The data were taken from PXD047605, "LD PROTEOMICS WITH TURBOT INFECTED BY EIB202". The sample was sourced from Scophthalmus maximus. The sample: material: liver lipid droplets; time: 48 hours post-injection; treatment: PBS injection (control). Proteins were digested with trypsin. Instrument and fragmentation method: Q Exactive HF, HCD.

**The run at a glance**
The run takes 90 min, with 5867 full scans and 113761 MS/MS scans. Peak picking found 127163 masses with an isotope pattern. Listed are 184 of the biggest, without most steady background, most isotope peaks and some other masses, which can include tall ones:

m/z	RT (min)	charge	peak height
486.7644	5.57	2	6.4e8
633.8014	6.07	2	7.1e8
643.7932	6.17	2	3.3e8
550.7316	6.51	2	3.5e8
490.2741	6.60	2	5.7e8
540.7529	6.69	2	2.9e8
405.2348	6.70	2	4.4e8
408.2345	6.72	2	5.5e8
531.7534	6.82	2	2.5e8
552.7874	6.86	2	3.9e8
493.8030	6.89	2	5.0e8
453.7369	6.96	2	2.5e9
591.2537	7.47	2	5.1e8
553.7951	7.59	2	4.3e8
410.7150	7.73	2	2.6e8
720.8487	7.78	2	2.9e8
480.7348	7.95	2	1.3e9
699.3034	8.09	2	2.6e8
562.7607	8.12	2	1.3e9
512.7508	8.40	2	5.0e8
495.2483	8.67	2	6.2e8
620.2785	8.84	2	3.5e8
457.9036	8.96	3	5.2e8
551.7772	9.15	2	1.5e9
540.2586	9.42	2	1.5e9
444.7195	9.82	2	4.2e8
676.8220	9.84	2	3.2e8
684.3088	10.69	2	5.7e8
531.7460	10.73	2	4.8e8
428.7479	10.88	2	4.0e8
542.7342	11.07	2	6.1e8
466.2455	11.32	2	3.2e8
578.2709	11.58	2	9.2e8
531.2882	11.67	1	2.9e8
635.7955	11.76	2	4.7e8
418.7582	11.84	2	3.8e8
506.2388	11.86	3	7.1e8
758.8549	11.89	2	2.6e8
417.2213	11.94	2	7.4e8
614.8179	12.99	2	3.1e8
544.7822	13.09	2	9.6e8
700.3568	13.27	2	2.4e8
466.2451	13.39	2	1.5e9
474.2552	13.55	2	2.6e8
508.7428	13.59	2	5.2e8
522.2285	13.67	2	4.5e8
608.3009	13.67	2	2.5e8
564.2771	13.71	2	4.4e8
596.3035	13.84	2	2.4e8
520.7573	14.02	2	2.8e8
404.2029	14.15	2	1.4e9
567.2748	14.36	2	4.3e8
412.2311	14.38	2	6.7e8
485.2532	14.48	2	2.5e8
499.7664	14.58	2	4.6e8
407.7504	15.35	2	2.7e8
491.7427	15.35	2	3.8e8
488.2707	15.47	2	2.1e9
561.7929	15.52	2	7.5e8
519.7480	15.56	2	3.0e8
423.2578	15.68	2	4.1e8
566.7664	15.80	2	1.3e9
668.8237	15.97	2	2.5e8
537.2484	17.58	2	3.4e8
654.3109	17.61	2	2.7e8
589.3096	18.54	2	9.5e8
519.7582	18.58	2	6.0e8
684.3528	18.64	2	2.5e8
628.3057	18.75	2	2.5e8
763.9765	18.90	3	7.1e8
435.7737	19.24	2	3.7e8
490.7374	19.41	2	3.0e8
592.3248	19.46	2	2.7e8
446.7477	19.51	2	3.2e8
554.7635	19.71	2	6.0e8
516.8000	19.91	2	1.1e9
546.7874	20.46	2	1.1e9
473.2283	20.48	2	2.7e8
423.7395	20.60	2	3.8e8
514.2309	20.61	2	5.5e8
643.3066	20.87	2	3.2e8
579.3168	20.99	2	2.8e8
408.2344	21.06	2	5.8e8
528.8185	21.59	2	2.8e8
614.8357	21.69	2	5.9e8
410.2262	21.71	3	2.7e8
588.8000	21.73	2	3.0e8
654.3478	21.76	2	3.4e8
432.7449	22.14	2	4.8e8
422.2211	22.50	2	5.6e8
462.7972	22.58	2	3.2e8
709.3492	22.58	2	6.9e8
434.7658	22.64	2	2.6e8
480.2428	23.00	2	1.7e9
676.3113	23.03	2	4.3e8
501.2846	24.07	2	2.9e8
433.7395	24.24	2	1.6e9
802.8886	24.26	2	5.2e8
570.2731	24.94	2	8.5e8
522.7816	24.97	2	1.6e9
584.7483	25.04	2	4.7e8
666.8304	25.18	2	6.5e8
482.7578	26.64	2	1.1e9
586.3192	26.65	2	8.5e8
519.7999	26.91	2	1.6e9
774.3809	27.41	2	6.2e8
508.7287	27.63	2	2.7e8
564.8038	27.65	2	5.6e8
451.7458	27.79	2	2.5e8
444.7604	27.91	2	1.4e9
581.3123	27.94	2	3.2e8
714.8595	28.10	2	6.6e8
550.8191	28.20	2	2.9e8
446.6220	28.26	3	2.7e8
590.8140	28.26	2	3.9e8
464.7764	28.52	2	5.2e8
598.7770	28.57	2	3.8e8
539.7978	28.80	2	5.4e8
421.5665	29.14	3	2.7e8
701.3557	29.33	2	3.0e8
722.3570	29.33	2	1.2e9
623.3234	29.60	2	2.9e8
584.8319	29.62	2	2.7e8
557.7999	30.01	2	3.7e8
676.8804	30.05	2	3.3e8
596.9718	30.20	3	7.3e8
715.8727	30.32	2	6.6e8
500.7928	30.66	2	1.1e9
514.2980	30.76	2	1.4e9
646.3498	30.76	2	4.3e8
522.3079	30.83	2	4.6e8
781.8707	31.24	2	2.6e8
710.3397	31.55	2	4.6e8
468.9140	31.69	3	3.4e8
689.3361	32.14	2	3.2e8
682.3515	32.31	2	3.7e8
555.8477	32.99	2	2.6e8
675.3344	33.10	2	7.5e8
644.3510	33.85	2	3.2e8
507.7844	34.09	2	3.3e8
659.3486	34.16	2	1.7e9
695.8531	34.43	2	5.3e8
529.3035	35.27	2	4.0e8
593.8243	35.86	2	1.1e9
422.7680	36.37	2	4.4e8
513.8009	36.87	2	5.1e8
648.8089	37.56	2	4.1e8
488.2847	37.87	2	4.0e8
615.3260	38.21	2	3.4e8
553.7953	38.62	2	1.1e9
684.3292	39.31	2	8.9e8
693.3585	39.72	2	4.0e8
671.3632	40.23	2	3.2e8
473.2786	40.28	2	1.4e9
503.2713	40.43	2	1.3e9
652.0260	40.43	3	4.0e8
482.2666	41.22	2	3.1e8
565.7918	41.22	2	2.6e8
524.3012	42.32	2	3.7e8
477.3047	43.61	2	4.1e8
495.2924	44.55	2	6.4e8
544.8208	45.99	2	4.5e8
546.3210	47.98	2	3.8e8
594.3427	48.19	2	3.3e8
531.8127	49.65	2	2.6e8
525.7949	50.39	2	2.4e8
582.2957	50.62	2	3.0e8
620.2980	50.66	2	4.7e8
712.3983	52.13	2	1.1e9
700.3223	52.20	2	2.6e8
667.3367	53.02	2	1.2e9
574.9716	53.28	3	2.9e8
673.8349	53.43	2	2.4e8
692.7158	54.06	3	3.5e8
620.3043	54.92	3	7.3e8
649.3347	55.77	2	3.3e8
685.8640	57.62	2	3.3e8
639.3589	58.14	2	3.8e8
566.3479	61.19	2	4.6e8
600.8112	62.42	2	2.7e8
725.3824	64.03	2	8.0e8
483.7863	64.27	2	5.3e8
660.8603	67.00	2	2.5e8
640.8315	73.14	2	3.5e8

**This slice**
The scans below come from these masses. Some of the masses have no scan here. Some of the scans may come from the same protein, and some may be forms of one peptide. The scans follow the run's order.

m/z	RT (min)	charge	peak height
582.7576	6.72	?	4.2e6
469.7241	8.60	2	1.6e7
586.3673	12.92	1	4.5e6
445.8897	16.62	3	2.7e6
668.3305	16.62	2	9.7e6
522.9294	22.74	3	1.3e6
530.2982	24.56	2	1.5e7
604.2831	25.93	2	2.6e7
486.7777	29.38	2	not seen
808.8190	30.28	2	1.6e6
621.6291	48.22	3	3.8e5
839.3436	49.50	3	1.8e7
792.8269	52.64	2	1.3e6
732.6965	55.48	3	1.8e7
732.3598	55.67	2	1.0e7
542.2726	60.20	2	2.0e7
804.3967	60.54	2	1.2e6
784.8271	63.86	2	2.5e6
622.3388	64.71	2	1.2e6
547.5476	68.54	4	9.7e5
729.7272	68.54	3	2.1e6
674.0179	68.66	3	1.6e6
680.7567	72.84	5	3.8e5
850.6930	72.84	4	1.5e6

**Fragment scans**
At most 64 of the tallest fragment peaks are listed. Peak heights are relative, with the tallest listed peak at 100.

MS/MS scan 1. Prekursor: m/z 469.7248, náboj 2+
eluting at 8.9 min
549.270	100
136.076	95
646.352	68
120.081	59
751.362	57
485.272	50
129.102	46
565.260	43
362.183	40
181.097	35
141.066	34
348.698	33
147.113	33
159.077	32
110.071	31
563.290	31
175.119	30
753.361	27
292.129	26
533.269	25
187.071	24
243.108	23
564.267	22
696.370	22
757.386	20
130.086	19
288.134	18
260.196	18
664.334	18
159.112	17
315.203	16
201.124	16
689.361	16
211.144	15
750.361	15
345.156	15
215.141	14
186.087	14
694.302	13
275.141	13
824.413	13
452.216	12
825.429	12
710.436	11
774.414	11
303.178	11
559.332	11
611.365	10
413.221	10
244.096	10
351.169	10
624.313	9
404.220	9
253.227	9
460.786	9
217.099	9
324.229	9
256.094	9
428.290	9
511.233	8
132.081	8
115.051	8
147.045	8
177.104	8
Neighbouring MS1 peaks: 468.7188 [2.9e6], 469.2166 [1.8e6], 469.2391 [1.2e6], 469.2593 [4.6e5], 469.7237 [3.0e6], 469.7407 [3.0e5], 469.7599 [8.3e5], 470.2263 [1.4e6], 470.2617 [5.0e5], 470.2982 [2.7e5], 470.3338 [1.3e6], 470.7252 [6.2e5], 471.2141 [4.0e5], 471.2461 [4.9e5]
Identified fragments:
y(1)	147.11
y(3)	351.17
y(4)	452.22
y(5)	549.27
y(5)++	275.14
y(7)	753.36
b(2)	115.05
b(3)	186.09
b(4)	243.11
y(1)-H2O	129.10
y(1)-NH3	130.09
y(5)-CH4SO	485.27
y(7)-CH4SO	689.36
imm. F	120.08
Call: GGAGFPTGM[Oxidation]K
Match confidence: 99%
Apparently also in the isolation window: IEHMLPAK, 2+, precursor 469.76. Ions: y(3) 315.20, y(4) 428.29, b(4) 511.23, b(5) 624.31, y(7) 825.43

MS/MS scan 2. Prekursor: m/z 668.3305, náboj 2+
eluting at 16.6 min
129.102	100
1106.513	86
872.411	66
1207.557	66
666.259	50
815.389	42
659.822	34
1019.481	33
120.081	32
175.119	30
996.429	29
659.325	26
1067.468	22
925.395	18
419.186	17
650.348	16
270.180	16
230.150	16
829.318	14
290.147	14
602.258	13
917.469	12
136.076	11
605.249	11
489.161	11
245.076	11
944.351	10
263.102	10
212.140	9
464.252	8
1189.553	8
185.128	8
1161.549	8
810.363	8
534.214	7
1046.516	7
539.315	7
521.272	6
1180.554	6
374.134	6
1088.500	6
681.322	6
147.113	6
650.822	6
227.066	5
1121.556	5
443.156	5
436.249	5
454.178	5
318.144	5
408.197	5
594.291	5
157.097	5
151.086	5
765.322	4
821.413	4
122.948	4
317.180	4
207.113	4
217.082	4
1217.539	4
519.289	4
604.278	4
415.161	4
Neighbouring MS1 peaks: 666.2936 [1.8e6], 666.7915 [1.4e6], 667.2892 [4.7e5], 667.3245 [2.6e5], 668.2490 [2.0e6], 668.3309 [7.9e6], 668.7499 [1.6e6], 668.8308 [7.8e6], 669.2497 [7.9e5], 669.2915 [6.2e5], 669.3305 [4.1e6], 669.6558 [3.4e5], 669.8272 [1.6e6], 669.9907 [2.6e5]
Identified fragments:
y(1)	175.12
y(2)	290.15
y(3)	419.19
y(4)	534.21
y(5)	605.25
y(7)	815.39
y(7)++	408.20
y(8)	872.41
y(9)	1019.48
y(10)	1106.51
y(11)	1207.56
y(11)++	604.28
b(2)	230.15
b(3)	317.18
b(4)	464.25
b(5)	521.27
b(9)	917.47
b(10)	1046.52
b(11)	1161.55
y(10)-H2O	1088.50
y(11)-H2O	1189.55
b(2)-H2O	212.14
precursor-H2O++	659.33
precursor-NH3++	659.82
int(LA)	185.13
int(DE-CO)	217.08
int(DE-H2O)	227.07
int(DE)	245.08
imm. F	120.08
Call: KTSFGPLADEDR
Match confidence: 99%
Apparently also in the isolation window: GVLAADESTGTMGK, 2+, precursor 668.82. Ions: y(1) 147.11, b(2) 157.10, b(3) 270.18, y(6) 594.29, y(7) 681.32, y(8) 810.36, y(9) 925.40, y(10) 996.43, y(11) 1067.47, y(12) 1180.55

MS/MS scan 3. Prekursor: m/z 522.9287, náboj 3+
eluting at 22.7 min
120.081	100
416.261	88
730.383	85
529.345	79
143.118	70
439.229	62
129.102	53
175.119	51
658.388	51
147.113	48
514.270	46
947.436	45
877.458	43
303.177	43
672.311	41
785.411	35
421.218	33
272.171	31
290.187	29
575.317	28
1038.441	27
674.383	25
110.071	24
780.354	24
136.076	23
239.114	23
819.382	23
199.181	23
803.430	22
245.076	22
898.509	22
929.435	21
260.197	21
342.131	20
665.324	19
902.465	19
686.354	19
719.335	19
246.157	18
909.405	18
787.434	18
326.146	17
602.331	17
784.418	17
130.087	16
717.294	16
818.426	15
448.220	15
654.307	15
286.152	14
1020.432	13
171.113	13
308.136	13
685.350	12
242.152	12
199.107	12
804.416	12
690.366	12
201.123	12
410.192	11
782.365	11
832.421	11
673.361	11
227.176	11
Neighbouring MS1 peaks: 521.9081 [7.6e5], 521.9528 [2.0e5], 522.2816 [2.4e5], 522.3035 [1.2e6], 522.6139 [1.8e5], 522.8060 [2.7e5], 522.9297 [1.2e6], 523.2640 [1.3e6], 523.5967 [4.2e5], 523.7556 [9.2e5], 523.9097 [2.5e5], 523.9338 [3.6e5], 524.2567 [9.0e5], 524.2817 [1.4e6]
Identified fragments:
y(1)	175.12
y(2)	303.18
y(3)	416.26
y(4)	529.35
y(5)	658.39
y(6)	787.43
y(7)	902.47
b(2)	239.11
b(3)	326.15
b(4)	439.23
b(6)	665.32
b(7)	780.35
b(8)	909.41
b(9)	1038.44
y(2)-NH3	286.15
b(3)-H2O	308.14
b(4)-H2O	421.22
b(9)-H2O	1020.43
int(PED)	342.13
imm. H	110.07
Call: THSLPEDEELLQR
Match confidence: 99%

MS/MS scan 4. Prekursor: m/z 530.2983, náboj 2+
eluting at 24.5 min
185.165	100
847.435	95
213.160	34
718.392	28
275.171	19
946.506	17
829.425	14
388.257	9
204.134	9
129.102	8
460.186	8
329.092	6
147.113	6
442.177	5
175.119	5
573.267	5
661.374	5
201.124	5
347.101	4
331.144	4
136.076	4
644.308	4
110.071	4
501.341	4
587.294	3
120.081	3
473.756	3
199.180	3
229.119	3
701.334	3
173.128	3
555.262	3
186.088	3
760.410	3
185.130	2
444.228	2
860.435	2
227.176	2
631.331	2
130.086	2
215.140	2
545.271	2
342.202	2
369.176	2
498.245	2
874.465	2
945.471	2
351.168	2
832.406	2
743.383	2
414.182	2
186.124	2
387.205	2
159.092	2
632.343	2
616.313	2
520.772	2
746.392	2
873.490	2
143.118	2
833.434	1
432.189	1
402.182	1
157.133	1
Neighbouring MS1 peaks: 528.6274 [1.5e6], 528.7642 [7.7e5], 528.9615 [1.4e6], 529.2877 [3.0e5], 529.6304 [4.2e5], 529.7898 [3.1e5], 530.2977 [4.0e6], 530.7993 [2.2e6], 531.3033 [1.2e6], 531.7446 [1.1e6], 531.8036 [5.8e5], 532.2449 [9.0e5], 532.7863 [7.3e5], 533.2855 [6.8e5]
Identified fragments:
y(1)	147.11
y(2)	204.13
y(3)	275.17
y(4)	388.26
y(5)	501.34
y(6)	661.37
y(7)	718.39
y(8)	847.44
y(9)	946.51
y(9)++	473.76
b(2)	213.16
b(3)	342.20
y(1)-H2O	129.10
y(1)-NH3	130.09
y(2)-H2O	186.12
y(8)-H2O	829.43
a(2)	185.17
int(IA-CO)	157.13
int(IA)	185.13
int(LI-CO)	199.18
int(VE-CO)	201.12
int(LI)	227.18
int(VE)	229.12
int(EGC[Carbamidomethyl]-H2O)	329.09
int(GC[Carbamidomethyl]L)	331.14
int(EGC[Carbamidomethyl])	347.10
int(C[Carbamidomethyl]LI)	387.21
int(GC[Carbamidomethyl]LI)	444.23
int(EGC[Carbamidomethyl]L)	460.19
Call: LVEGC[Carbamidomethyl]LIAGK
Match confidence: 99%

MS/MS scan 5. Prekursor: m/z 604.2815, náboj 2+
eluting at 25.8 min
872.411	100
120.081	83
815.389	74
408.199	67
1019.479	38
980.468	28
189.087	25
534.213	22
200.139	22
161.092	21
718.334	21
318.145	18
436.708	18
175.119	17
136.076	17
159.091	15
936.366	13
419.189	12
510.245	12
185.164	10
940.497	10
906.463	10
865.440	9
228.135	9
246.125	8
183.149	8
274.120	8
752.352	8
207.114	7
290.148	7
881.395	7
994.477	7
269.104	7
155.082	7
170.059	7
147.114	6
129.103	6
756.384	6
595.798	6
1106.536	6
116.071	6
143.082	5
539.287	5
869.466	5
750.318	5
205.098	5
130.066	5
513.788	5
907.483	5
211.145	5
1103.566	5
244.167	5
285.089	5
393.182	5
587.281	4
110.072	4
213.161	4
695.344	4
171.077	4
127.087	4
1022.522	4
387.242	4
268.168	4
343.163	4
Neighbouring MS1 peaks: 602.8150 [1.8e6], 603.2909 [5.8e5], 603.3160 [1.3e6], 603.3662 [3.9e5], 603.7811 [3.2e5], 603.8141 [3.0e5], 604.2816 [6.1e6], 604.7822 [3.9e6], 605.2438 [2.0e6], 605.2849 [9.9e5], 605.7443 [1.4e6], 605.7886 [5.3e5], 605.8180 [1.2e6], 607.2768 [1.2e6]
Compared with scan 2, this peptide measures about 128.10 Da lighter. The peaks in common include scan 2's y(1), y(2), y(3), y(4), y(7), y(7)++, y(8) and y(9). Moved by the same mass: that scan's b(3) to 189.09 (b(2) here).
Identified fragments:
y(1)	175.12
y(2)	290.15
y(3)	419.19
y(4)	534.21
y(6)	718.33
y(7)	815.39
y(7)++	408.20
y(8)	872.41
y(8)++	436.71
y(9)	1019.48
y(9)++	510.25
b(2)	189.09
b(2)-H2O	171.08
b(3)-H2O	318.15
a(2)	161.09
int(GP-CO)	127.09
int(GP)	155.08
int(PL-CO)	183.15
int(FG)	205.10
int(PL)	211.15
imm. F	120.08
Call: TSFGPLADEDR
Match confidence: 99%

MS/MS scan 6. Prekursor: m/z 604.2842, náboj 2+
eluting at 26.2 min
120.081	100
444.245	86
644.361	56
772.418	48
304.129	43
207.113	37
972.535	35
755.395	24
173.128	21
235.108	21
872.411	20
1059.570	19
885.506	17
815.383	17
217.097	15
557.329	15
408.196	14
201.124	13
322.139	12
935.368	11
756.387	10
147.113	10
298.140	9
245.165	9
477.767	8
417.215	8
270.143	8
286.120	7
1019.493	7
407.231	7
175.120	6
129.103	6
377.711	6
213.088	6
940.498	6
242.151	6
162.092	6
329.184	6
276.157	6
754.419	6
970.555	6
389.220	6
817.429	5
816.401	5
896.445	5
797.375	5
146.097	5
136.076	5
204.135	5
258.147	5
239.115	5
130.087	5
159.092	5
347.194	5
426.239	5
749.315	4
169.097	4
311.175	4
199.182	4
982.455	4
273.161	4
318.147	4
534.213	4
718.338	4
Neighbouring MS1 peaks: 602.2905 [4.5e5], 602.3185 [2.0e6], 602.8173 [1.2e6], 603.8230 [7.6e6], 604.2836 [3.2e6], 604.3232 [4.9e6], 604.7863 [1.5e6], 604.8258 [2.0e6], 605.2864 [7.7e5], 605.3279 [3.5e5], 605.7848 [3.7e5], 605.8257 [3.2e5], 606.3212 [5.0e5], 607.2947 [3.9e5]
Same precursor as scan 5 and at about the same time. Shared peaks include that scan's y(1), y(4), y(6), y(7), y(7)++, y(8) and y(9).
Identified fragments:
y(1)	175.12
y(4)	534.21
y(6)	718.34
y(7)	815.38
y(7)++	408.20
y(8)	872.41
y(9)	1019.49
y(7)-H2O	797.38
b(3)-H2O	318.15
imm. F	120.08
Call: TSFGPLADEDR
Match confidence: 99%
Apparently also in the isolation window: FSSLQSLPAEK, 2+, precursor 603.82. Ions: y(1) 147.11, b(2) 235.11, y(2) 276.16, b(3) 322.14, y(3) 347.19, y(4) 444.25, y(5) 557.33, y(6) 644.36, y(7) 772.42, y(8) 885.51, y(9) 972.54, y(10) 1059.57

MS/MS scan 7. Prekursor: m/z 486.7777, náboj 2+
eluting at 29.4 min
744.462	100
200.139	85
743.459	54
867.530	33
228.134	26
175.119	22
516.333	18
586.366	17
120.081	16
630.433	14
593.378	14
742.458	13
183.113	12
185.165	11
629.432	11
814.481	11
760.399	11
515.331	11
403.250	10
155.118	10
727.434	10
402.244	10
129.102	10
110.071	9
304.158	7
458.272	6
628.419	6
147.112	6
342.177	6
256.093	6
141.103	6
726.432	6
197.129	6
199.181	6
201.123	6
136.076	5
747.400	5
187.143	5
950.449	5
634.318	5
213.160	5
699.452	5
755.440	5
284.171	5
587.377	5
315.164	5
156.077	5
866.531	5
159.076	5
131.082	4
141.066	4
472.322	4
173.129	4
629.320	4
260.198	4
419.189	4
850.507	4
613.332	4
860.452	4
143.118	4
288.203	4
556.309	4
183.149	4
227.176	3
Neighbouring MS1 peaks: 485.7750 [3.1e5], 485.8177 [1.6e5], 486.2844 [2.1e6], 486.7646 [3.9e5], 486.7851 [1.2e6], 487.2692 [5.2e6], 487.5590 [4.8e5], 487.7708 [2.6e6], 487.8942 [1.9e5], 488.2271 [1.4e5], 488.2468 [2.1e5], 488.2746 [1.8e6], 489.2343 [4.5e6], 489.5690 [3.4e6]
Identified fragments:
y(1)	175.12
y(2)	288.20
y(4)	472.32
y(5)	586.37
y(6)	699.45
y(7)	814.48
y(8)++	458.27
b(2)	159.08
b(2)-H2O	141.07
b(3)-H2O	256.09
a(2)	131.08
Call: GTDINAIIR
Match confidence: 45%
Next best: GTDINALIR, probability 45%
Mass alone cannot separate the I and L versions.
Apparently also in the isolation window: NINLIVQR, 2+, precursor 485.30. Ions: b(2) 228.13, b(3) 342.18, y(3) 402.24, y(4) 515.33, y(6) 742.46

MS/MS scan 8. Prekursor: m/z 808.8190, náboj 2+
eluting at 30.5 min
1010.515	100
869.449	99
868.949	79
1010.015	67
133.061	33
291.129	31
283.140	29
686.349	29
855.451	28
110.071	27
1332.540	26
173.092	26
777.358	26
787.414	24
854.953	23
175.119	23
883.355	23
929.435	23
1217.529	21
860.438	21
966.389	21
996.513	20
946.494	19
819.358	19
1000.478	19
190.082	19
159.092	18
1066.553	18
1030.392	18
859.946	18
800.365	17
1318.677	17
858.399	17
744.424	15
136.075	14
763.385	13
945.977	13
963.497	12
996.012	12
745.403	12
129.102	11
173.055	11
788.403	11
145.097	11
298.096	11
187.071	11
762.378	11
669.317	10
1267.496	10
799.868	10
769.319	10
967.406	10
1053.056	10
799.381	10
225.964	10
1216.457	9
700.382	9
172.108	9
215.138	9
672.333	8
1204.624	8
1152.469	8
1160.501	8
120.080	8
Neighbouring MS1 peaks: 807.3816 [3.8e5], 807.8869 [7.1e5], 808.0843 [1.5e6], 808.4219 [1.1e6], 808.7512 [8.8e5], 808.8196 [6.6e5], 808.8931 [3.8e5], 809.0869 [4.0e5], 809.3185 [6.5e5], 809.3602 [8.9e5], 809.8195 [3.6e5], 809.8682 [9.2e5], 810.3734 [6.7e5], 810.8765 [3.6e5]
Identified fragments:
y(1)	175.12
y(5)	769.32
y(6)	883.36
y(7)	1030.39
y(8)	1216.46
b(2)	187.07
y(7)-CH4SO	966.39
y(8)-CH4SO	1152.47
y(9)-CH4SO	1267.50
imm. W	159.09
Call: EGVDWM[Oxidation]NNMMW[Dioxidation]R
Match confidence: 15%
Next best: EGVDWM[Oxidation]NNM[Dioxidation]MWR, probability 15%; EGVDWM[Oxidation]NNMM[Dioxidation]WR, probability 10%
The peaks do not settle the modification site.

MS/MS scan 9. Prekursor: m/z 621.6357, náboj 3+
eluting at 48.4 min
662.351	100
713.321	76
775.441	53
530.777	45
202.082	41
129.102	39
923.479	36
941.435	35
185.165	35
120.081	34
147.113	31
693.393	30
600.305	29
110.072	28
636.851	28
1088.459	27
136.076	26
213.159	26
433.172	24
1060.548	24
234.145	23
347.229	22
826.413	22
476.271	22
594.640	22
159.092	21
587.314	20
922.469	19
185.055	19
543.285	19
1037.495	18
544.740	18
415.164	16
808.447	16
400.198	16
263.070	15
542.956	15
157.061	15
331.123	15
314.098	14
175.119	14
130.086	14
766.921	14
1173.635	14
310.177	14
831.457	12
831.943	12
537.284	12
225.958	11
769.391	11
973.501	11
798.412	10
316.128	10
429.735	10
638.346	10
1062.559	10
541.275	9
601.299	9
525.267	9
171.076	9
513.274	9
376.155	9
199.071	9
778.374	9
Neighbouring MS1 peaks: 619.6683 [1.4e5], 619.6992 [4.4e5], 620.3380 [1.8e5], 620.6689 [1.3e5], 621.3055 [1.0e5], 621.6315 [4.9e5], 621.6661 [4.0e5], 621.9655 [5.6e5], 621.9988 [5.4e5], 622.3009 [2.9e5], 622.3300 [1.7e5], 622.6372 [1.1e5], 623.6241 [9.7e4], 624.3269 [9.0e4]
Identified fragments:
y(1)	147.11
y(2)	234.15
y(3)	347.23
y(4)	476.27
y(5)	662.35
y(6)	775.44
y(7)	922.47
y(8)	1037.50
b(4)	400.20
b(7)	713.32
b(8)	826.41
b(9)	941.44
b(10)	1088.46
b(10)++	544.74
y(1)-H2O	129.10
y(1)-NH3	130.09
y(8)-CH4SO	973.50
a(8)	798.41
precursor-CH4SO+++	600.31
int(IDM[Oxidation])	376.16
imm. W	159.09
Call: GDARPSEIDM[Oxidation]IWELSK
Match confidence: 99%

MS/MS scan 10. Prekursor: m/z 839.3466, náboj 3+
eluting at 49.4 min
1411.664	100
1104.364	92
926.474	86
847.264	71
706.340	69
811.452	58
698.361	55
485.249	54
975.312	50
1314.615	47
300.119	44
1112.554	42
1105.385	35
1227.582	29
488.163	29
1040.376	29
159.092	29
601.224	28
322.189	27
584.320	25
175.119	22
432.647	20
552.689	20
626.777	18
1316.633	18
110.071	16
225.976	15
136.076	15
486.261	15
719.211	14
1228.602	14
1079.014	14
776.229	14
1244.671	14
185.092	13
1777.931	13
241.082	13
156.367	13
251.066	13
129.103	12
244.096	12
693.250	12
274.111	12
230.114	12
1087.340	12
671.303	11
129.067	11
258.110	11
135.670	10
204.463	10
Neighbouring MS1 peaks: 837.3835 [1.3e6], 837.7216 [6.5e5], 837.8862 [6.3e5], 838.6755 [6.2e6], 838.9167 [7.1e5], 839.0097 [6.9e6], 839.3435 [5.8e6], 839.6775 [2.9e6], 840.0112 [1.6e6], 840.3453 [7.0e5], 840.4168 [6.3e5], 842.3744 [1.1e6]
Identified fragments:
y(1)	175.12
y(2)	322.19
y(3)	485.25
y(4)	584.32
y(5)	698.36
y(6)	811.45
y(7)	926.47
y(8)	1112.55
y(9)	1227.58
y(10)	1314.62
y(11)	1411.66
y(11)++	706.34
b(5)	719.21
b(6)	776.23
b(7)	847.26
b(8)	975.31
b(8)++	488.16
b(9)	1104.36
b(9)++	552.69
b(10)++	601.22
b(9)-CH4SO	1040.38
b(9)-NH3	1087.34
b(12)-H2O++	693.25
int(GA)	129.07
int(PS)	185.09
int(QE-CO)	230.11
int(QE)	258.11
int(PSD)	300.12
imm. H	110.07
imm. Y	136.08
imm. W	159.09
Call: M[Oxidation]NHC[Carbamidomethyl]C[Carbamidomethyl]GAQEPSDWDLNVYFR isolated at M+1
Match confidence: 98%

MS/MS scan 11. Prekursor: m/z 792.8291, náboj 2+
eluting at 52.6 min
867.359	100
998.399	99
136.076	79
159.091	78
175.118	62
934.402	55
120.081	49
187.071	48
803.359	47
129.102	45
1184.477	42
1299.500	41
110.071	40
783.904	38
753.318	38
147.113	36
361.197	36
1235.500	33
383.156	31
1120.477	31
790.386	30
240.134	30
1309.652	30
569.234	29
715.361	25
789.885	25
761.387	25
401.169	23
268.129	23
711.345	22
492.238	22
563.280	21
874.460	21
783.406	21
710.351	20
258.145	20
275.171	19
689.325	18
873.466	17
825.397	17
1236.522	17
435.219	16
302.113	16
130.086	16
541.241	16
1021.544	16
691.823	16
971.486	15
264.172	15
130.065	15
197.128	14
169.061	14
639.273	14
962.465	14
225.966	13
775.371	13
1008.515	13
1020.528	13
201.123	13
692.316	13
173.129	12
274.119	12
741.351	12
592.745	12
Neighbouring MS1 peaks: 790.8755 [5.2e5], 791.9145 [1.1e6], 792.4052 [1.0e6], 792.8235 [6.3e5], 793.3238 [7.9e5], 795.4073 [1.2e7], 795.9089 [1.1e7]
Identified fragments:
y(1)	175.12
y(2)	361.20
y(3)	492.24
y(4)	639.27
y(5)	753.32
y(6)	867.36
y(7)	998.40
y(8)	1184.48
y(8)++	592.75
y(9)	1299.50
b(2)	187.07
b(4)	401.17
y(6)-CH4SO	803.36
y(7)-CH4SO	934.40
y(8)-CH4SO	1120.48
y(9)-CH4SO	1235.50
b(2)-H2O	169.06
b(3)-H2O	268.13
b(4)-H2O	383.16
b(5)-H2O	569.23
a(3)	258.15
int(DW-CO)	274.12
int(DW)	302.11
imm. W	159.09
Call: EGVDWMNNM[Oxidation]MWR
Match confidence: 80%
Next best: EGVDWMNNMM[Oxidation]WR, probability 5%
The peaks do not settle the modification site.

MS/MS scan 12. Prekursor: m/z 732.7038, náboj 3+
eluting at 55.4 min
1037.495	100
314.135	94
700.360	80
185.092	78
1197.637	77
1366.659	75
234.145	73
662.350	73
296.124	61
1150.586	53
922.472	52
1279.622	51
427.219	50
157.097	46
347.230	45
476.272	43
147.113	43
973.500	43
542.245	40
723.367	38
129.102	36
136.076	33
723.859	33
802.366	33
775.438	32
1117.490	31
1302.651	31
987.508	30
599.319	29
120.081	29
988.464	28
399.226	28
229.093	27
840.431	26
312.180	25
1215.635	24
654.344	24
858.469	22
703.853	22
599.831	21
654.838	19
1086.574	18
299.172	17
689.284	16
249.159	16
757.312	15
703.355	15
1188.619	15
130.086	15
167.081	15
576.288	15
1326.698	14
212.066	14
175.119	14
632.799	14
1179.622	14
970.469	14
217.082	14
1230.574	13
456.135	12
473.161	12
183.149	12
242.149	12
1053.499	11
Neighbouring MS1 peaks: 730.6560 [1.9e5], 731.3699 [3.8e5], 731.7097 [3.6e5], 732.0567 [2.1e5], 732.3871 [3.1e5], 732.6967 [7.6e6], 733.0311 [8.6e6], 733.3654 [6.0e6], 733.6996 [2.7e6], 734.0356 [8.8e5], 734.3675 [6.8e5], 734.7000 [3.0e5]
Identified fragments:
y(1)	147.11
y(2)	234.15
y(3)	347.23
y(4)	476.27
y(5)	662.35
y(6)	775.44
y(7)	922.47
y(8)	1037.50
y(9)	1150.59
y(10)	1279.62
y(11)	1366.66
y(1)-H2O	129.10
y(1)-NH3	130.09
y(7)-CH4SO	858.47
y(8)-CH4SO	973.50
y(10)-CH4SO	1215.64
y(11)-CH4SO	1302.65
int(AAV)	242.15
imm. F	120.08
Call: FVRGEAAVSEIDM[Oxidation]IWELSK
Match confidence: 99%
Apparently also in the isolation window: NNEDVNAIQPLFSVNIDHR, 3+, precursor 732.37. Ions: y(1) 175.12, b(2) 229.09, y(2) 312.18, b(4) 473.16, b(7) 757.31, y(7) 840.43, y(8) 987.51, y(10) 1197.64

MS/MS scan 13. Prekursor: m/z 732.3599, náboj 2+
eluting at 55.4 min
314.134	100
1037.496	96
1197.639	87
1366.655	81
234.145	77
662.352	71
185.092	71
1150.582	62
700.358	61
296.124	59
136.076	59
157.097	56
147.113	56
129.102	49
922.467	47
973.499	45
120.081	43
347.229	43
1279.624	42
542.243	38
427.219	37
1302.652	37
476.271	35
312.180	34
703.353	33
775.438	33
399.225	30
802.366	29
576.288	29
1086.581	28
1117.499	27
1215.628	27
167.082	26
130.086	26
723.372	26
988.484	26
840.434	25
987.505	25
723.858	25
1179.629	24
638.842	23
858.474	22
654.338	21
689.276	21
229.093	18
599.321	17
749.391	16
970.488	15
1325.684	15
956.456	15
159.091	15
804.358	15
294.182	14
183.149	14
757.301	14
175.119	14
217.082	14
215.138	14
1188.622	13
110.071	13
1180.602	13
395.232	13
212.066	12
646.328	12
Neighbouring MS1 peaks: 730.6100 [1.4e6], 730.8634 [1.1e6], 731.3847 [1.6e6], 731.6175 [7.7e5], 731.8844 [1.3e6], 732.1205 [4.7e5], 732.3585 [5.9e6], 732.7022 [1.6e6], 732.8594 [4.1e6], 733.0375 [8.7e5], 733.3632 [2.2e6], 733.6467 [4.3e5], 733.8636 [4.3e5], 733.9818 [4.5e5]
Relative to scan 9, this peptide measures about 399.18 Da lighter. The peaks in common include that scan's y(1), y(2), y(3), y(4), y(5), y(6), y(7) and y(8). Shifted by that mass: scan 9's b(7) to 314.13 (b(3) here), b(9) to 542.24 (b(5) here), b(10) to 689.28 (b(6) here).
Identified fragments:
y(1)	147.11
y(2)	234.15
y(3)	347.23
y(4)	476.27
y(5)	662.35
y(6)	775.44
y(7)	922.47
y(8)	1037.50
y(9)	1150.58
y(10)	1279.62
y(11)	1366.66
b(2)	185.09
b(3)	314.13
b(4)	427.22
b(5)	542.24
b(6)	689.28
b(7)	802.37
y(1)-H2O	129.10
y(1)-NH3	130.09
y(7)-CH4SO	858.47
y(8)-CH4SO	973.50
y(9)-CH4SO	1086.58
y(10)-CH4SO	1215.63
y(11)-CH4SO	1302.65
b(2)-H2O	167.08
b(3)-H2O	296.12
a(2)	157.10
a(4)	399.23
precursor-CH4SO++	700.36
int(SE)	217.08
imm. W	159.09
Call: PSEIDM[Oxidation]IWELSK
Match confidence: 99%

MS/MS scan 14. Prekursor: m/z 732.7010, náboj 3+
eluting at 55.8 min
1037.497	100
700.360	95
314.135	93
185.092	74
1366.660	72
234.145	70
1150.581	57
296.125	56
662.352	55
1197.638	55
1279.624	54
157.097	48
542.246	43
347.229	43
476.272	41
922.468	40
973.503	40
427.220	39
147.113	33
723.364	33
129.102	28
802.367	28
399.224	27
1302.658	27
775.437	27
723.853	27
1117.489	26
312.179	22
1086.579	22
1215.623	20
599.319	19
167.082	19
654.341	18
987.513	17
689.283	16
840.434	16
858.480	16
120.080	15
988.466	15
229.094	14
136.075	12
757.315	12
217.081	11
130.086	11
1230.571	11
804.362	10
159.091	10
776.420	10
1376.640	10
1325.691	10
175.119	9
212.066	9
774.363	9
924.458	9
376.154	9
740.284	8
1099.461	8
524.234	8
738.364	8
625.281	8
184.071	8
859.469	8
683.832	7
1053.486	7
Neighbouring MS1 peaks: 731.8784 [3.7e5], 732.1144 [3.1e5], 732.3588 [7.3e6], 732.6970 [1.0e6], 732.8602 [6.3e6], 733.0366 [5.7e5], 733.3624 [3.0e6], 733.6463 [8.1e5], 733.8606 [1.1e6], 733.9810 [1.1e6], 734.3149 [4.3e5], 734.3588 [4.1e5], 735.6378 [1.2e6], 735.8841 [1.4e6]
The same precursor as scan 12 and at about the same time. Shared peaks include that scan's y(4), y(5), y(6), y(7), y(8), y(9), y(10) and y(11).
Identified fragments:
y(1)	147.11
y(2)	234.15
y(3)	347.23
y(4)	476.27
y(5)	662.35
y(6)	775.44
y(7)	922.47
y(8)	1037.50
y(9)	1150.58
y(10)	1279.62
y(11)	1366.66
y(11)++	683.83
y(1)-H2O	129.10
y(1)-NH3	130.09
y(8)-CH4SO	973.50
y(9)-CH4SO	1086.58
y(10)-CH4SO	1215.62
y(11)-CH4SO	1302.66
int(IDM[Oxidation])	376.15
imm. F	120.08
imm. W	159.09
Call: FVRGEAAVSEIDM[Oxidation]IWELSK
Match confidence: 90%
Apparently also in the isolation window: NNEDVNAIQPLFSVNIDHR, 3+, precursor 732.37. Ions: y(1) 175.12, b(2) 229.09, y(2) 312.18, b(7) 757.32, y(7) 840.43, y(10) 1197.64, y(11) 1325.69

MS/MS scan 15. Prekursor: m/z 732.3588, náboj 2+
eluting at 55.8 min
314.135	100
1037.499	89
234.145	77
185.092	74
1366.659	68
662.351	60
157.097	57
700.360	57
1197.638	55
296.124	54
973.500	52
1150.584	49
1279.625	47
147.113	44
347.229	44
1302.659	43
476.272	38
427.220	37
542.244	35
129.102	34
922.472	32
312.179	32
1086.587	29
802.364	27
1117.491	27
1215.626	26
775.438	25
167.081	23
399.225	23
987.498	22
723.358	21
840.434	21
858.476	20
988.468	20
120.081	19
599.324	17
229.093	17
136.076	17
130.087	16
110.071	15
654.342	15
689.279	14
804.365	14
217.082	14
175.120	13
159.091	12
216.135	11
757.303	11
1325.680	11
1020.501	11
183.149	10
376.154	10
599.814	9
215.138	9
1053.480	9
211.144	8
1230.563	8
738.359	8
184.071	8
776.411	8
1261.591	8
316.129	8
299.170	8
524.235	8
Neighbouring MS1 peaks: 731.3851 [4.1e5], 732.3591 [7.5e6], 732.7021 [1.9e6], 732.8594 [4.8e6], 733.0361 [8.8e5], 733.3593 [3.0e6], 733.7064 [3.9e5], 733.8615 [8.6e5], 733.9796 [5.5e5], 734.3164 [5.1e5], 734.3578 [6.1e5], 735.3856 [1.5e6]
The same precursor as scan 13 and at about the same time. Recurring here: that scan's y(4), y(5), y(6), y(7), y(8), y(9), y(10) and y(11).
Identified fragments:
y(1)	147.11
y(2)	234.15
y(3)	347.23
y(4)	476.27
y(5)	662.35
y(6)	775.44
y(7)	922.47
y(8)	1037.50
y(9)	1150.58
y(10)	1279.63
y(11)	1366.66
b(2)	185.09
b(3)	314.14
b(4)	427.22
b(5)	542.24
b(6)	689.28
b(7)	802.36
b(9)	1117.49
b(10)	1230.56
y(1)-H2O	129.10
y(1)-NH3	130.09
y(2)-H2O	216.14
y(7)-CH4SO	858.48
y(8)-CH4SO	973.50
y(9)-CH4SO	1086.59
y(10)-CH4SO	1215.63
y(11)-CH4SO	1302.66
b(2)-H2O	167.08
b(3)-H2O	296.12
b(5)-H2O	524.24
a(2)	157.10
a(4)	399.23
precursor-CH4SO++	700.36
precursor-H2O++	723.36
int(SE)	217.08
int(WE)	316.13
int(IDM[Oxidation])	376.15
imm. W	159.09
Call: PSEIDM[Oxidation]IWELSK
Match confidence: 99%

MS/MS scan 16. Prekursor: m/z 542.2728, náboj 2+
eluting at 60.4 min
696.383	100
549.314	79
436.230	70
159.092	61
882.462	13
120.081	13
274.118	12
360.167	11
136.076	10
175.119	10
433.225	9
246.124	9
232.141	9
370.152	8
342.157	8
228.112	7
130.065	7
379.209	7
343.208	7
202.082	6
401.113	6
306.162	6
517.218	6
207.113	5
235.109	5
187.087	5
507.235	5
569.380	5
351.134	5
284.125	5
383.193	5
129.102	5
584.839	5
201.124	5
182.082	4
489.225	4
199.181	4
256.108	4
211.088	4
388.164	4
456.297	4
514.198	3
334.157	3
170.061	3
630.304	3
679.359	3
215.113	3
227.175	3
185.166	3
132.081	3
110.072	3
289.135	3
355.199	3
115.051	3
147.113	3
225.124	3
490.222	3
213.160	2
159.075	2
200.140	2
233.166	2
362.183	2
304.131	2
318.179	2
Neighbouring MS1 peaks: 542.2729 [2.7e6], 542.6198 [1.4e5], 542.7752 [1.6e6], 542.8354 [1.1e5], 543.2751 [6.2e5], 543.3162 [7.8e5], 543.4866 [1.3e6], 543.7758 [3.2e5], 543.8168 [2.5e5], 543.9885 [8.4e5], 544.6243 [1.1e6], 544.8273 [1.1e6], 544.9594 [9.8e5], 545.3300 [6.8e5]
Identified fragments:
y(1)	175.12
y(2)	232.14
y(3)	379.21
y(4)	436.23
y(5)	549.31
y(6)	696.38
y(7)	882.46
b(2)	115.05
b(3)	202.08
b(4)	388.16
y(2)-NH3	215.11
y(3)-NH3	362.18
y(6)-NH3	679.36
y(7)-NH3++	433.23
b(4)-H2O	370.15
b(5)-H2O	517.22
b(6)-H2O	630.30
a(4)	360.17
int(SW-CO)	246.12
int(SW-H2O)	256.11
int(SW)	274.12
int(WF-CO)	306.16
int(FLG)	318.18
int(WF)	334.16
imm. F	120.08
imm. W	159.09
Call: GGSWFLGFGR
Match confidence: 99%

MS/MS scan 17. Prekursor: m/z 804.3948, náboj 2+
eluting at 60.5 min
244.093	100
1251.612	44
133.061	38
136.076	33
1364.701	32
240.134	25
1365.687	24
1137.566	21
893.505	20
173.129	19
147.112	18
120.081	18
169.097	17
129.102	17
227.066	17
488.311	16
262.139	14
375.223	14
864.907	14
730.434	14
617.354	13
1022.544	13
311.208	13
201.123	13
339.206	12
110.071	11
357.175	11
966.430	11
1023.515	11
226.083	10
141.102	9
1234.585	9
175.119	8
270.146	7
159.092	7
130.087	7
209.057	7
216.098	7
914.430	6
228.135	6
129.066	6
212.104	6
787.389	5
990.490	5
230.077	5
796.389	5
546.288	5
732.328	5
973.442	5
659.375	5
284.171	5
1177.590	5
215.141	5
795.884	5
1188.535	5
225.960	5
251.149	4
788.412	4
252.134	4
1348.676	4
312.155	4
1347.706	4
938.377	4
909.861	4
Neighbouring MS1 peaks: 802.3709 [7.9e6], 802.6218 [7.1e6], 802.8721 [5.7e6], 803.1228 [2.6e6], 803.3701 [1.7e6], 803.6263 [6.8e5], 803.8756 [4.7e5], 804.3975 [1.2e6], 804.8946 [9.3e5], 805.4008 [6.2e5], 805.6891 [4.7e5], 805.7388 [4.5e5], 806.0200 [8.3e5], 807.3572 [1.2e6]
Identified fragments:
y(1)	147.11
y(2)	262.14
y(3)	375.22
y(4)	488.31
y(5)	617.35
y(6)	730.43
y(7)	893.51
y(8)	1022.54
y(9)	1137.57
y(10)	1251.61
y(11)	1364.70
b(2)	244.09
b(3)	357.18
y(1)-H2O	129.10
y(1)-NH3	130.09
y(10)-NH3	1234.59
b(2)-H2O	226.08
b(2)-NH3	227.07
b(8)-H2O	973.44
a(2)	216.10
precursor-NH3++	795.88
int(LN)	228.14
int(ND)	230.08
imm. Y	136.08
precursor-NH3++ 13C	796.39
Call: DQLNDEYLELLDK
Match confidence: 99%

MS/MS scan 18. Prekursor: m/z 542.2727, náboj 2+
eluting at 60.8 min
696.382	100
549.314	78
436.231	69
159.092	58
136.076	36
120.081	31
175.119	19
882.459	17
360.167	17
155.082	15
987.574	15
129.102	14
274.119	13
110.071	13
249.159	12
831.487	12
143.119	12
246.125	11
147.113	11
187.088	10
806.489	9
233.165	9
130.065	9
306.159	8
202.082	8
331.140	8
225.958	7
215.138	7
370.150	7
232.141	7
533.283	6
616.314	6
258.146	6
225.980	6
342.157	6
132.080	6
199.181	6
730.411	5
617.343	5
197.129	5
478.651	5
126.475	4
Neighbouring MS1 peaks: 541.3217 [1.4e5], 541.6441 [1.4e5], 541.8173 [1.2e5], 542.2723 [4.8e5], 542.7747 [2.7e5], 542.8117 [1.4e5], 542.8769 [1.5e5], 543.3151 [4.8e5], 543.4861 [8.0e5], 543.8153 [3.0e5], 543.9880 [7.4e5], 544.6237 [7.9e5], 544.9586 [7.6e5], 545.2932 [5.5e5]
The same precursor as scan 16 and at about the same time. The peaks in common include that scan's b(3), y(1), y(2), y(4), y(5), y(6) and y(7).
Identified fragments:
y(1)	175.12
y(2)	232.14
y(4)	436.23
y(5)	549.31
y(6)	696.38
y(7)	882.46
b(3)	202.08
b(4)-H2O	370.15
int(SW-CO)	246.13
int(SW)	274.12
int(GSW)	331.14
imm. F	120.08
imm. W	159.09
Call: GGSWFLGFGR
Match confidence: 99%

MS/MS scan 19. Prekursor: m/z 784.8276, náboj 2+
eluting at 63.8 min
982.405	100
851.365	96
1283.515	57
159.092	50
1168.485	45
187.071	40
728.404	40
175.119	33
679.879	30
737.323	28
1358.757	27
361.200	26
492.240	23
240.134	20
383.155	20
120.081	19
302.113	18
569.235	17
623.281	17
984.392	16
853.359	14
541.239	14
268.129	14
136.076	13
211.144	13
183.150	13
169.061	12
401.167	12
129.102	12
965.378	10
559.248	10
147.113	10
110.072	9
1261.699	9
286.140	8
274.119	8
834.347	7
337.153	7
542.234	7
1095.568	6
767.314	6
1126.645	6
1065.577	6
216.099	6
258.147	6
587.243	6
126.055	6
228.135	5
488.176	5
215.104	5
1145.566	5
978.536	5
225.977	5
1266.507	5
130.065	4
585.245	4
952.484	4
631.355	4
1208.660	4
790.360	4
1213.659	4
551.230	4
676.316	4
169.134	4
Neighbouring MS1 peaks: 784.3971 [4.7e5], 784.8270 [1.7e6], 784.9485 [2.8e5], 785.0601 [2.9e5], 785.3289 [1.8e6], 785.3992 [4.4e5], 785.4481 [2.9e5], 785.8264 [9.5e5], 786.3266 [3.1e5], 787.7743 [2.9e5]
Identified fragments:
y(1)	175.12
y(2)	361.20
y(3)	492.24
y(4)	623.28
y(5)	737.32
y(6)	851.37
y(7)	982.41
y(8)	1168.49
y(9)	1283.52
b(2)	187.07
b(3)	286.14
b(4)	401.17
b(5)	587.24
y(6)-NH3	834.35
y(7)-NH3	965.38
b(2)-H2O	169.06
b(3)-H2O	268.13
b(4)-H2O	383.16
b(5)-H2O	569.24
a(3)	258.15
a(5)	559.25
int(VD)	215.10
int(DW-CO)	274.12
int(DW)	302.11
imm. W	159.09
Call: EGVDWMNNMMWR
Match confidence: 99%

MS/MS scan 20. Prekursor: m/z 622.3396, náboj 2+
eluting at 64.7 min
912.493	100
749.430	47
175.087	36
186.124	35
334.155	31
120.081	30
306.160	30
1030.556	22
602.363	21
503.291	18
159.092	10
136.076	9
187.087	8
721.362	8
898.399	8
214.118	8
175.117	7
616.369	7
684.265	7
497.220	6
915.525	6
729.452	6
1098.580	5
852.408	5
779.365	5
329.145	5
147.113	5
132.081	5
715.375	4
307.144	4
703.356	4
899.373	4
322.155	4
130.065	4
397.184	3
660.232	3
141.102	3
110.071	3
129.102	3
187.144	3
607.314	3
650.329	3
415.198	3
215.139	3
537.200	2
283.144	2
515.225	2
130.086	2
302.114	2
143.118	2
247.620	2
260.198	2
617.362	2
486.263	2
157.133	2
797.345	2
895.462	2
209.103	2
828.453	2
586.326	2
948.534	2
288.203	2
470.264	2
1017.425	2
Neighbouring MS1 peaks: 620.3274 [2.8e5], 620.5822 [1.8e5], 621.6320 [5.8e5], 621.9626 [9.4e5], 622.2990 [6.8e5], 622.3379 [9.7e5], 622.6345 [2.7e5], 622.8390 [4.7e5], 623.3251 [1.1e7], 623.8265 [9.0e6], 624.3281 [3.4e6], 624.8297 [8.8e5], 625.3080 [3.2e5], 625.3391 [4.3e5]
Identified fragments:
y(1)	147.11
y(2)	260.20
y(4)	503.29
y(5)	616.37
y(6)	729.45
y(7)	915.53
y(8)	1030.56
b(2)	214.12
b(3)	329.15
b(4)	515.23
y(1)-H2O	129.10
y(1)-NH3	130.09
y(4)-NH3	486.26
b(4)-H2O	497.22
a(2)	186.12
int(DWI)	415.20
int(ILNE)	470.26
imm. W	159.09
Call: [Carbamidomethyl]-GVDWILNEIK
Match confidence: 70%

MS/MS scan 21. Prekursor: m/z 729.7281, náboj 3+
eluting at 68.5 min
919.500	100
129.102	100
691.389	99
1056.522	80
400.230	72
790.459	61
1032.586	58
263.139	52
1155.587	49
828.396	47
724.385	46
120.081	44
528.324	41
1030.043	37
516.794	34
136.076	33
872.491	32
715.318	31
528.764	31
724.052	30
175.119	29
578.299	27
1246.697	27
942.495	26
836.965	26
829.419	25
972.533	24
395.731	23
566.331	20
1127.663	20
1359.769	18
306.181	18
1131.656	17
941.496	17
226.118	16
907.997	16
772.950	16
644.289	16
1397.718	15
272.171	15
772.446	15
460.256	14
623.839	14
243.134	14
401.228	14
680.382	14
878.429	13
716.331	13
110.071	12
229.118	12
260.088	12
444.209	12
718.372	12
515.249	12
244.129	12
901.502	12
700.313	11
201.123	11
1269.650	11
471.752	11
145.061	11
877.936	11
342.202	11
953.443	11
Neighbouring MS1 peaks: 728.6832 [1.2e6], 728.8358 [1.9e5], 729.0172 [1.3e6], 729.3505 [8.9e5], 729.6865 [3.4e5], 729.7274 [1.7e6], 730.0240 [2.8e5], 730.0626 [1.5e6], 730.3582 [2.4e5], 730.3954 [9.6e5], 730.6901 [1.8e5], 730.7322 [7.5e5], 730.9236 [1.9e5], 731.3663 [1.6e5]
Identified fragments:
y(1)	175.12
y(3)	400.23
y(4)	528.32
y(5)	691.39
y(6)	790.46
y(6)++	395.73
y(7)	919.50
y(7)++	460.26
y(8)	1032.59
y(8)++	516.79
y(9)	1131.66
y(9)++	566.33
y(10)	1246.70
y(10)++	623.84
y(11)	1359.77
y(11)++	680.38
y(13)++	772.45
y(14)++	836.97
y(15)++	872.49
y(16)++	908.00
y(17)++	972.53
y(18)++	1030.04
b(2)	244.13
b(4)	444.21
b(5)	515.25
b(6)	644.29
b(7)	715.32
b(9)	941.50
b(10)	1056.52
b(10)++	528.76
b(11)	1155.59
b(11)++	578.30
b(13)	1397.72
y(7)-H2O	901.50
b(2)-H2O	226.12
precursor-NH3+++	724.05
int(LD-CO)	201.12
int(LD)	229.12
int(LE)	243.13
int(VY)	263.14
int(LLD)	342.20
imm. Y	136.08
precursor-NH3+++ 13C	724.39
y(13)++ 13C	772.95
Call: KDEAAEALLDVLEVYKPQR
Match confidence: 99%

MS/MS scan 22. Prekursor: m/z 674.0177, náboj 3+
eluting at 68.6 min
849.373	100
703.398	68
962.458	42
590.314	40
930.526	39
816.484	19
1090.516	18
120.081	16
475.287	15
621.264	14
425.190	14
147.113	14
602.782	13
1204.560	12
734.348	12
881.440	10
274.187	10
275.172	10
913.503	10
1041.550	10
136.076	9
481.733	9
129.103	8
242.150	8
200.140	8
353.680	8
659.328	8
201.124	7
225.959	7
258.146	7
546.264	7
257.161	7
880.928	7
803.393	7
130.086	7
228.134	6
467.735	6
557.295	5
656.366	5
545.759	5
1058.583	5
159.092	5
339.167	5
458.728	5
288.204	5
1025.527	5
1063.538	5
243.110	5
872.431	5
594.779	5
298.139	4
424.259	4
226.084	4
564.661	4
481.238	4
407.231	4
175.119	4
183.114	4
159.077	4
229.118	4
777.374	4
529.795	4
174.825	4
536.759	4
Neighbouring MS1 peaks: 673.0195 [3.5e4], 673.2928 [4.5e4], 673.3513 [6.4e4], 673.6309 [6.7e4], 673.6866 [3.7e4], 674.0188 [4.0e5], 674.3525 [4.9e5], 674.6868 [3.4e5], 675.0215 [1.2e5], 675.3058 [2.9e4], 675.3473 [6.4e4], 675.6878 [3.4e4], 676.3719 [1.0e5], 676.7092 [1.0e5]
Identified fragments:
y(1)	147.11
y(2)	275.17
y(4)	475.29
y(5)	590.31
y(6)	703.40
y(7)	816.48
y(8)	930.53
y(9)	1058.58
y(9)++	529.80
b(5)	621.26
b(6)	734.35
b(7)	849.37
b(7)++	425.19
b(8)	962.46
b(8)++	481.73
b(9)	1090.52
b(9)++	545.76
b(10)	1204.56
b(10)++	602.78
b(11)++	659.33
y(1)-H2O	129.10
y(1)-NH3	130.09
y(2)-H2O	257.16
y(2)-NH3	258.15
y(8)-NH3	913.50
y(9)-NH3	1041.55
b(9)-H2O++	536.76
int(SL-H2O)	183.11
int(NL-CO)	200.14
int(SL)	201.12
int(NL)	228.13
int(DI)	229.12
int(LQ)	242.15
int(QN)	243.11
imm. Y	136.08
b(9)++ 13C	546.26
Call: AYRDDIDLQNLIDSLQK
Match confidence: 99%

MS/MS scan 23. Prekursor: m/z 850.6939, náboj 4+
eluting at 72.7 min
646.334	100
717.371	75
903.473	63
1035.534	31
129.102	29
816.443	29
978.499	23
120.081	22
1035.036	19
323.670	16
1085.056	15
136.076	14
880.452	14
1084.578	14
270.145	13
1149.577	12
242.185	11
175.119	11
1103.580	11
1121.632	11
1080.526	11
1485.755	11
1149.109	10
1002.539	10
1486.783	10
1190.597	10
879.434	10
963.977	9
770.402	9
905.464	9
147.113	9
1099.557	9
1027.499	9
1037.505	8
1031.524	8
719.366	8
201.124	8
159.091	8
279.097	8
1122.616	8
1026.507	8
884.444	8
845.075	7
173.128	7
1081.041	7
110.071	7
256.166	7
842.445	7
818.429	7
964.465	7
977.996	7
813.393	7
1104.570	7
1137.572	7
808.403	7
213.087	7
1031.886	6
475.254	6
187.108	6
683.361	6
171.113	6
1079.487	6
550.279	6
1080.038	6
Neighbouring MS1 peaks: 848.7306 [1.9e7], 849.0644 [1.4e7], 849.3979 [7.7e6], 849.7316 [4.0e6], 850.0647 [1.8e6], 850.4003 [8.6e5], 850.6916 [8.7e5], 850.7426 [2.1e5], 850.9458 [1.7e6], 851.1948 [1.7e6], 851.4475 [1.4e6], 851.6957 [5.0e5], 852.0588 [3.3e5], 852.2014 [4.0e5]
Identified fragments:
y(1)	175.12
y(5)	646.33
y(5)++	323.67
y(6)	717.37
y(7)	816.44
y(8)	903.47
y(9)	1002.54
y(10)	1103.58
b(2)	242.19
b(11)	1121.63
b(14)	1485.76
b(16)++	842.45
b(19)++	978.00
b(20)++	1035.04
b(21)++	1084.58
b(17)-NH3++	884.44
b(20)-NH3++	1026.51
b(23)-H2O++	1190.60
int(VA)	171.11
int(TV-CO)	173.13
int(VS)	187.11
int(TV)	201.12
int(VGV)	256.17
int(APT)	270.15
imm. F	120.08
b(20)++ 13C	1035.53
Call: LKPPFPADVGVFGC[Carbamidomethyl]PTTVANVETVSVAPTIC[Carbamidomethyl]R
Match confidence: 90%

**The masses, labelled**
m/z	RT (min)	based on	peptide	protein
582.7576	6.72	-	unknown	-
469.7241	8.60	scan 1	GGAGFPTGM[Oxidation]K	NADH dehydrogenase [ubiquinone] flavoprotein 1, mitochondrial (A0A2U9CZH0)
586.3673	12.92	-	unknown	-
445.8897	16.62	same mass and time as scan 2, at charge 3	KTSFGPLADEDR	NADH dehydrogenase [ubiquinone] flavoprotein 1, mitochondrial (A0A2U9CZH0)
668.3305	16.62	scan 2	KTSFGPLADEDR	NADH dehydrogenase [ubiquinone] flavoprotein 1, mitochondrial (A0A2U9CZH0)
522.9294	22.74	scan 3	THSLPEDEELLQR	CCDC93
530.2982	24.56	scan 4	LVEGC[Carbamidomethyl]LIAGK	NADH dehydrogenase [ubiquinone] flavoprotein 1, mitochondrial (A0A2U9CZH0)
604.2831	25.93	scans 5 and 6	TSFGPLADEDR	NADH dehydrogenase [ubiquinone] flavoprotein 1, mitochondrial (A0A2U9CZH0)
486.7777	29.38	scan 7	GTDINAIIR (I or L uncertain)	Putative echinoderm microtubule-associated protein-like 4 (A0A2U9CEQ9)
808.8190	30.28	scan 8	EGVDWM[Oxidation]NNMMW[Dioxidation]R (only a guess)	NADH dehydrogenase [ubiquinone] flavoprotein 1, mitochondrial (A0A2U9CZH0), if the peptide is right
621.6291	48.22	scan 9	GDARPSEIDM[Oxidation]IWELSK	NADH dehydrogenase [ubiquinone] flavoprotein 1, mitochondrial (A0A2U9CZH0)
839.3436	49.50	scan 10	M[Oxidation]NHC[Carbamidomethyl]C[Carbamidomethyl]GAQEPSDWDLNVYFR isolated at M+1	Putative echinoderm microtubule-associated protein-like 4 (A0A2U9CEQ9)
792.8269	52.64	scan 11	EGVDWMNNM[Oxidation]MWR (site uncertain)	NADH dehydrogenase [ubiquinone] flavoprotein 1, mitochondrial (A0A2U9CZH0)
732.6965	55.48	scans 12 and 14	FVRGEAAVSEIDM[Oxidation]IWELSK	a variant or close relative of NADH dehydrogenase [ubiquinone] flavoprotein 1, mitochondrial (A0A2U9CZH0)
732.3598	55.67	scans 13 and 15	PSEIDM[Oxidation]IWELSK	NADH dehydrogenase [ubiquinone] flavoprotein 1, mitochondrial (A0A2U9CZH0)
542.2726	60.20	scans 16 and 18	GGSWFLGFGR	NADH dehydrogenase [ubiquinone] flavoprotein 1, mitochondrial (A0A2U9CZH0)
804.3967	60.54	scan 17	DQLNDEYLELLDK	CCDC93
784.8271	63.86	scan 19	EGVDWMNNMMWR	NADH dehydrogenase [ubiquinone] flavoprotein 1, mitochondrial (A0A2U9CZH0)
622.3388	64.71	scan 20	[Carbamidomethyl]-GVDWILNEIK (uncertain)	NADH dehydrogenase [ubiquinone] flavoprotein 1, mitochondrial (A0A2U9CZH0), if the peptide is right
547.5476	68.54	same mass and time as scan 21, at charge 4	KDEAAEALLDVLEVYKPQR	CCDC93
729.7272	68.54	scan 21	KDEAAEALLDVLEVYKPQR	CCDC93
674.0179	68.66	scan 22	AYRDDIDLQNLIDSLQK	Putative echinoderm microtubule-associated protein-like 4 (A0A2U9CEQ9)
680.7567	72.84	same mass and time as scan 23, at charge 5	LKPPFPADVGVFGC[Carbamidomethyl]PTTVANVETVSVAPTIC[Carbamidomethyl]R	NADH dehydrogenase [ubiquinone] flavoprotein 1, mitochondrial (A0A2U9CZH0)
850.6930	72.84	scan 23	LKPPFPADVGVFGC[Carbamidomethyl]PTTVANVETVSVAPTIC[Carbamidomethyl]R	NADH dehydrogenase [ubiquinone] flavoprotein 1, mitochondrial (A0A2U9CZH0)

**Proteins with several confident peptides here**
- Scans 1, 2, 4, 5, 6, 9, 11, 12, 13, 14, 15, 16, 18, 19 and 23: 10 peptides of NADH dehydrogenase [ubiquinone] flavoprotein 1, mitochondrial (SMAX5B_015889, A0A2U9CZH0) or of its close relatives. Scans 8 and 20 may belong here too.
- Scans 3, 17 and 21: 3 peptides of Coiled-coil domain-containing protein 93 (CCDC93, A0A8D3B5U2). These scans cover residues 164-195 and 597-609 of its 640 residues.
- Scans 7, 10 and 22: 3 peptides of Putative echinoderm microtubule-associated protein-like 4 (SMAX5B_021137, A0A2U9CEQ9). These scans cover residues 133-169 and 1151-1159 of its 1240 residues.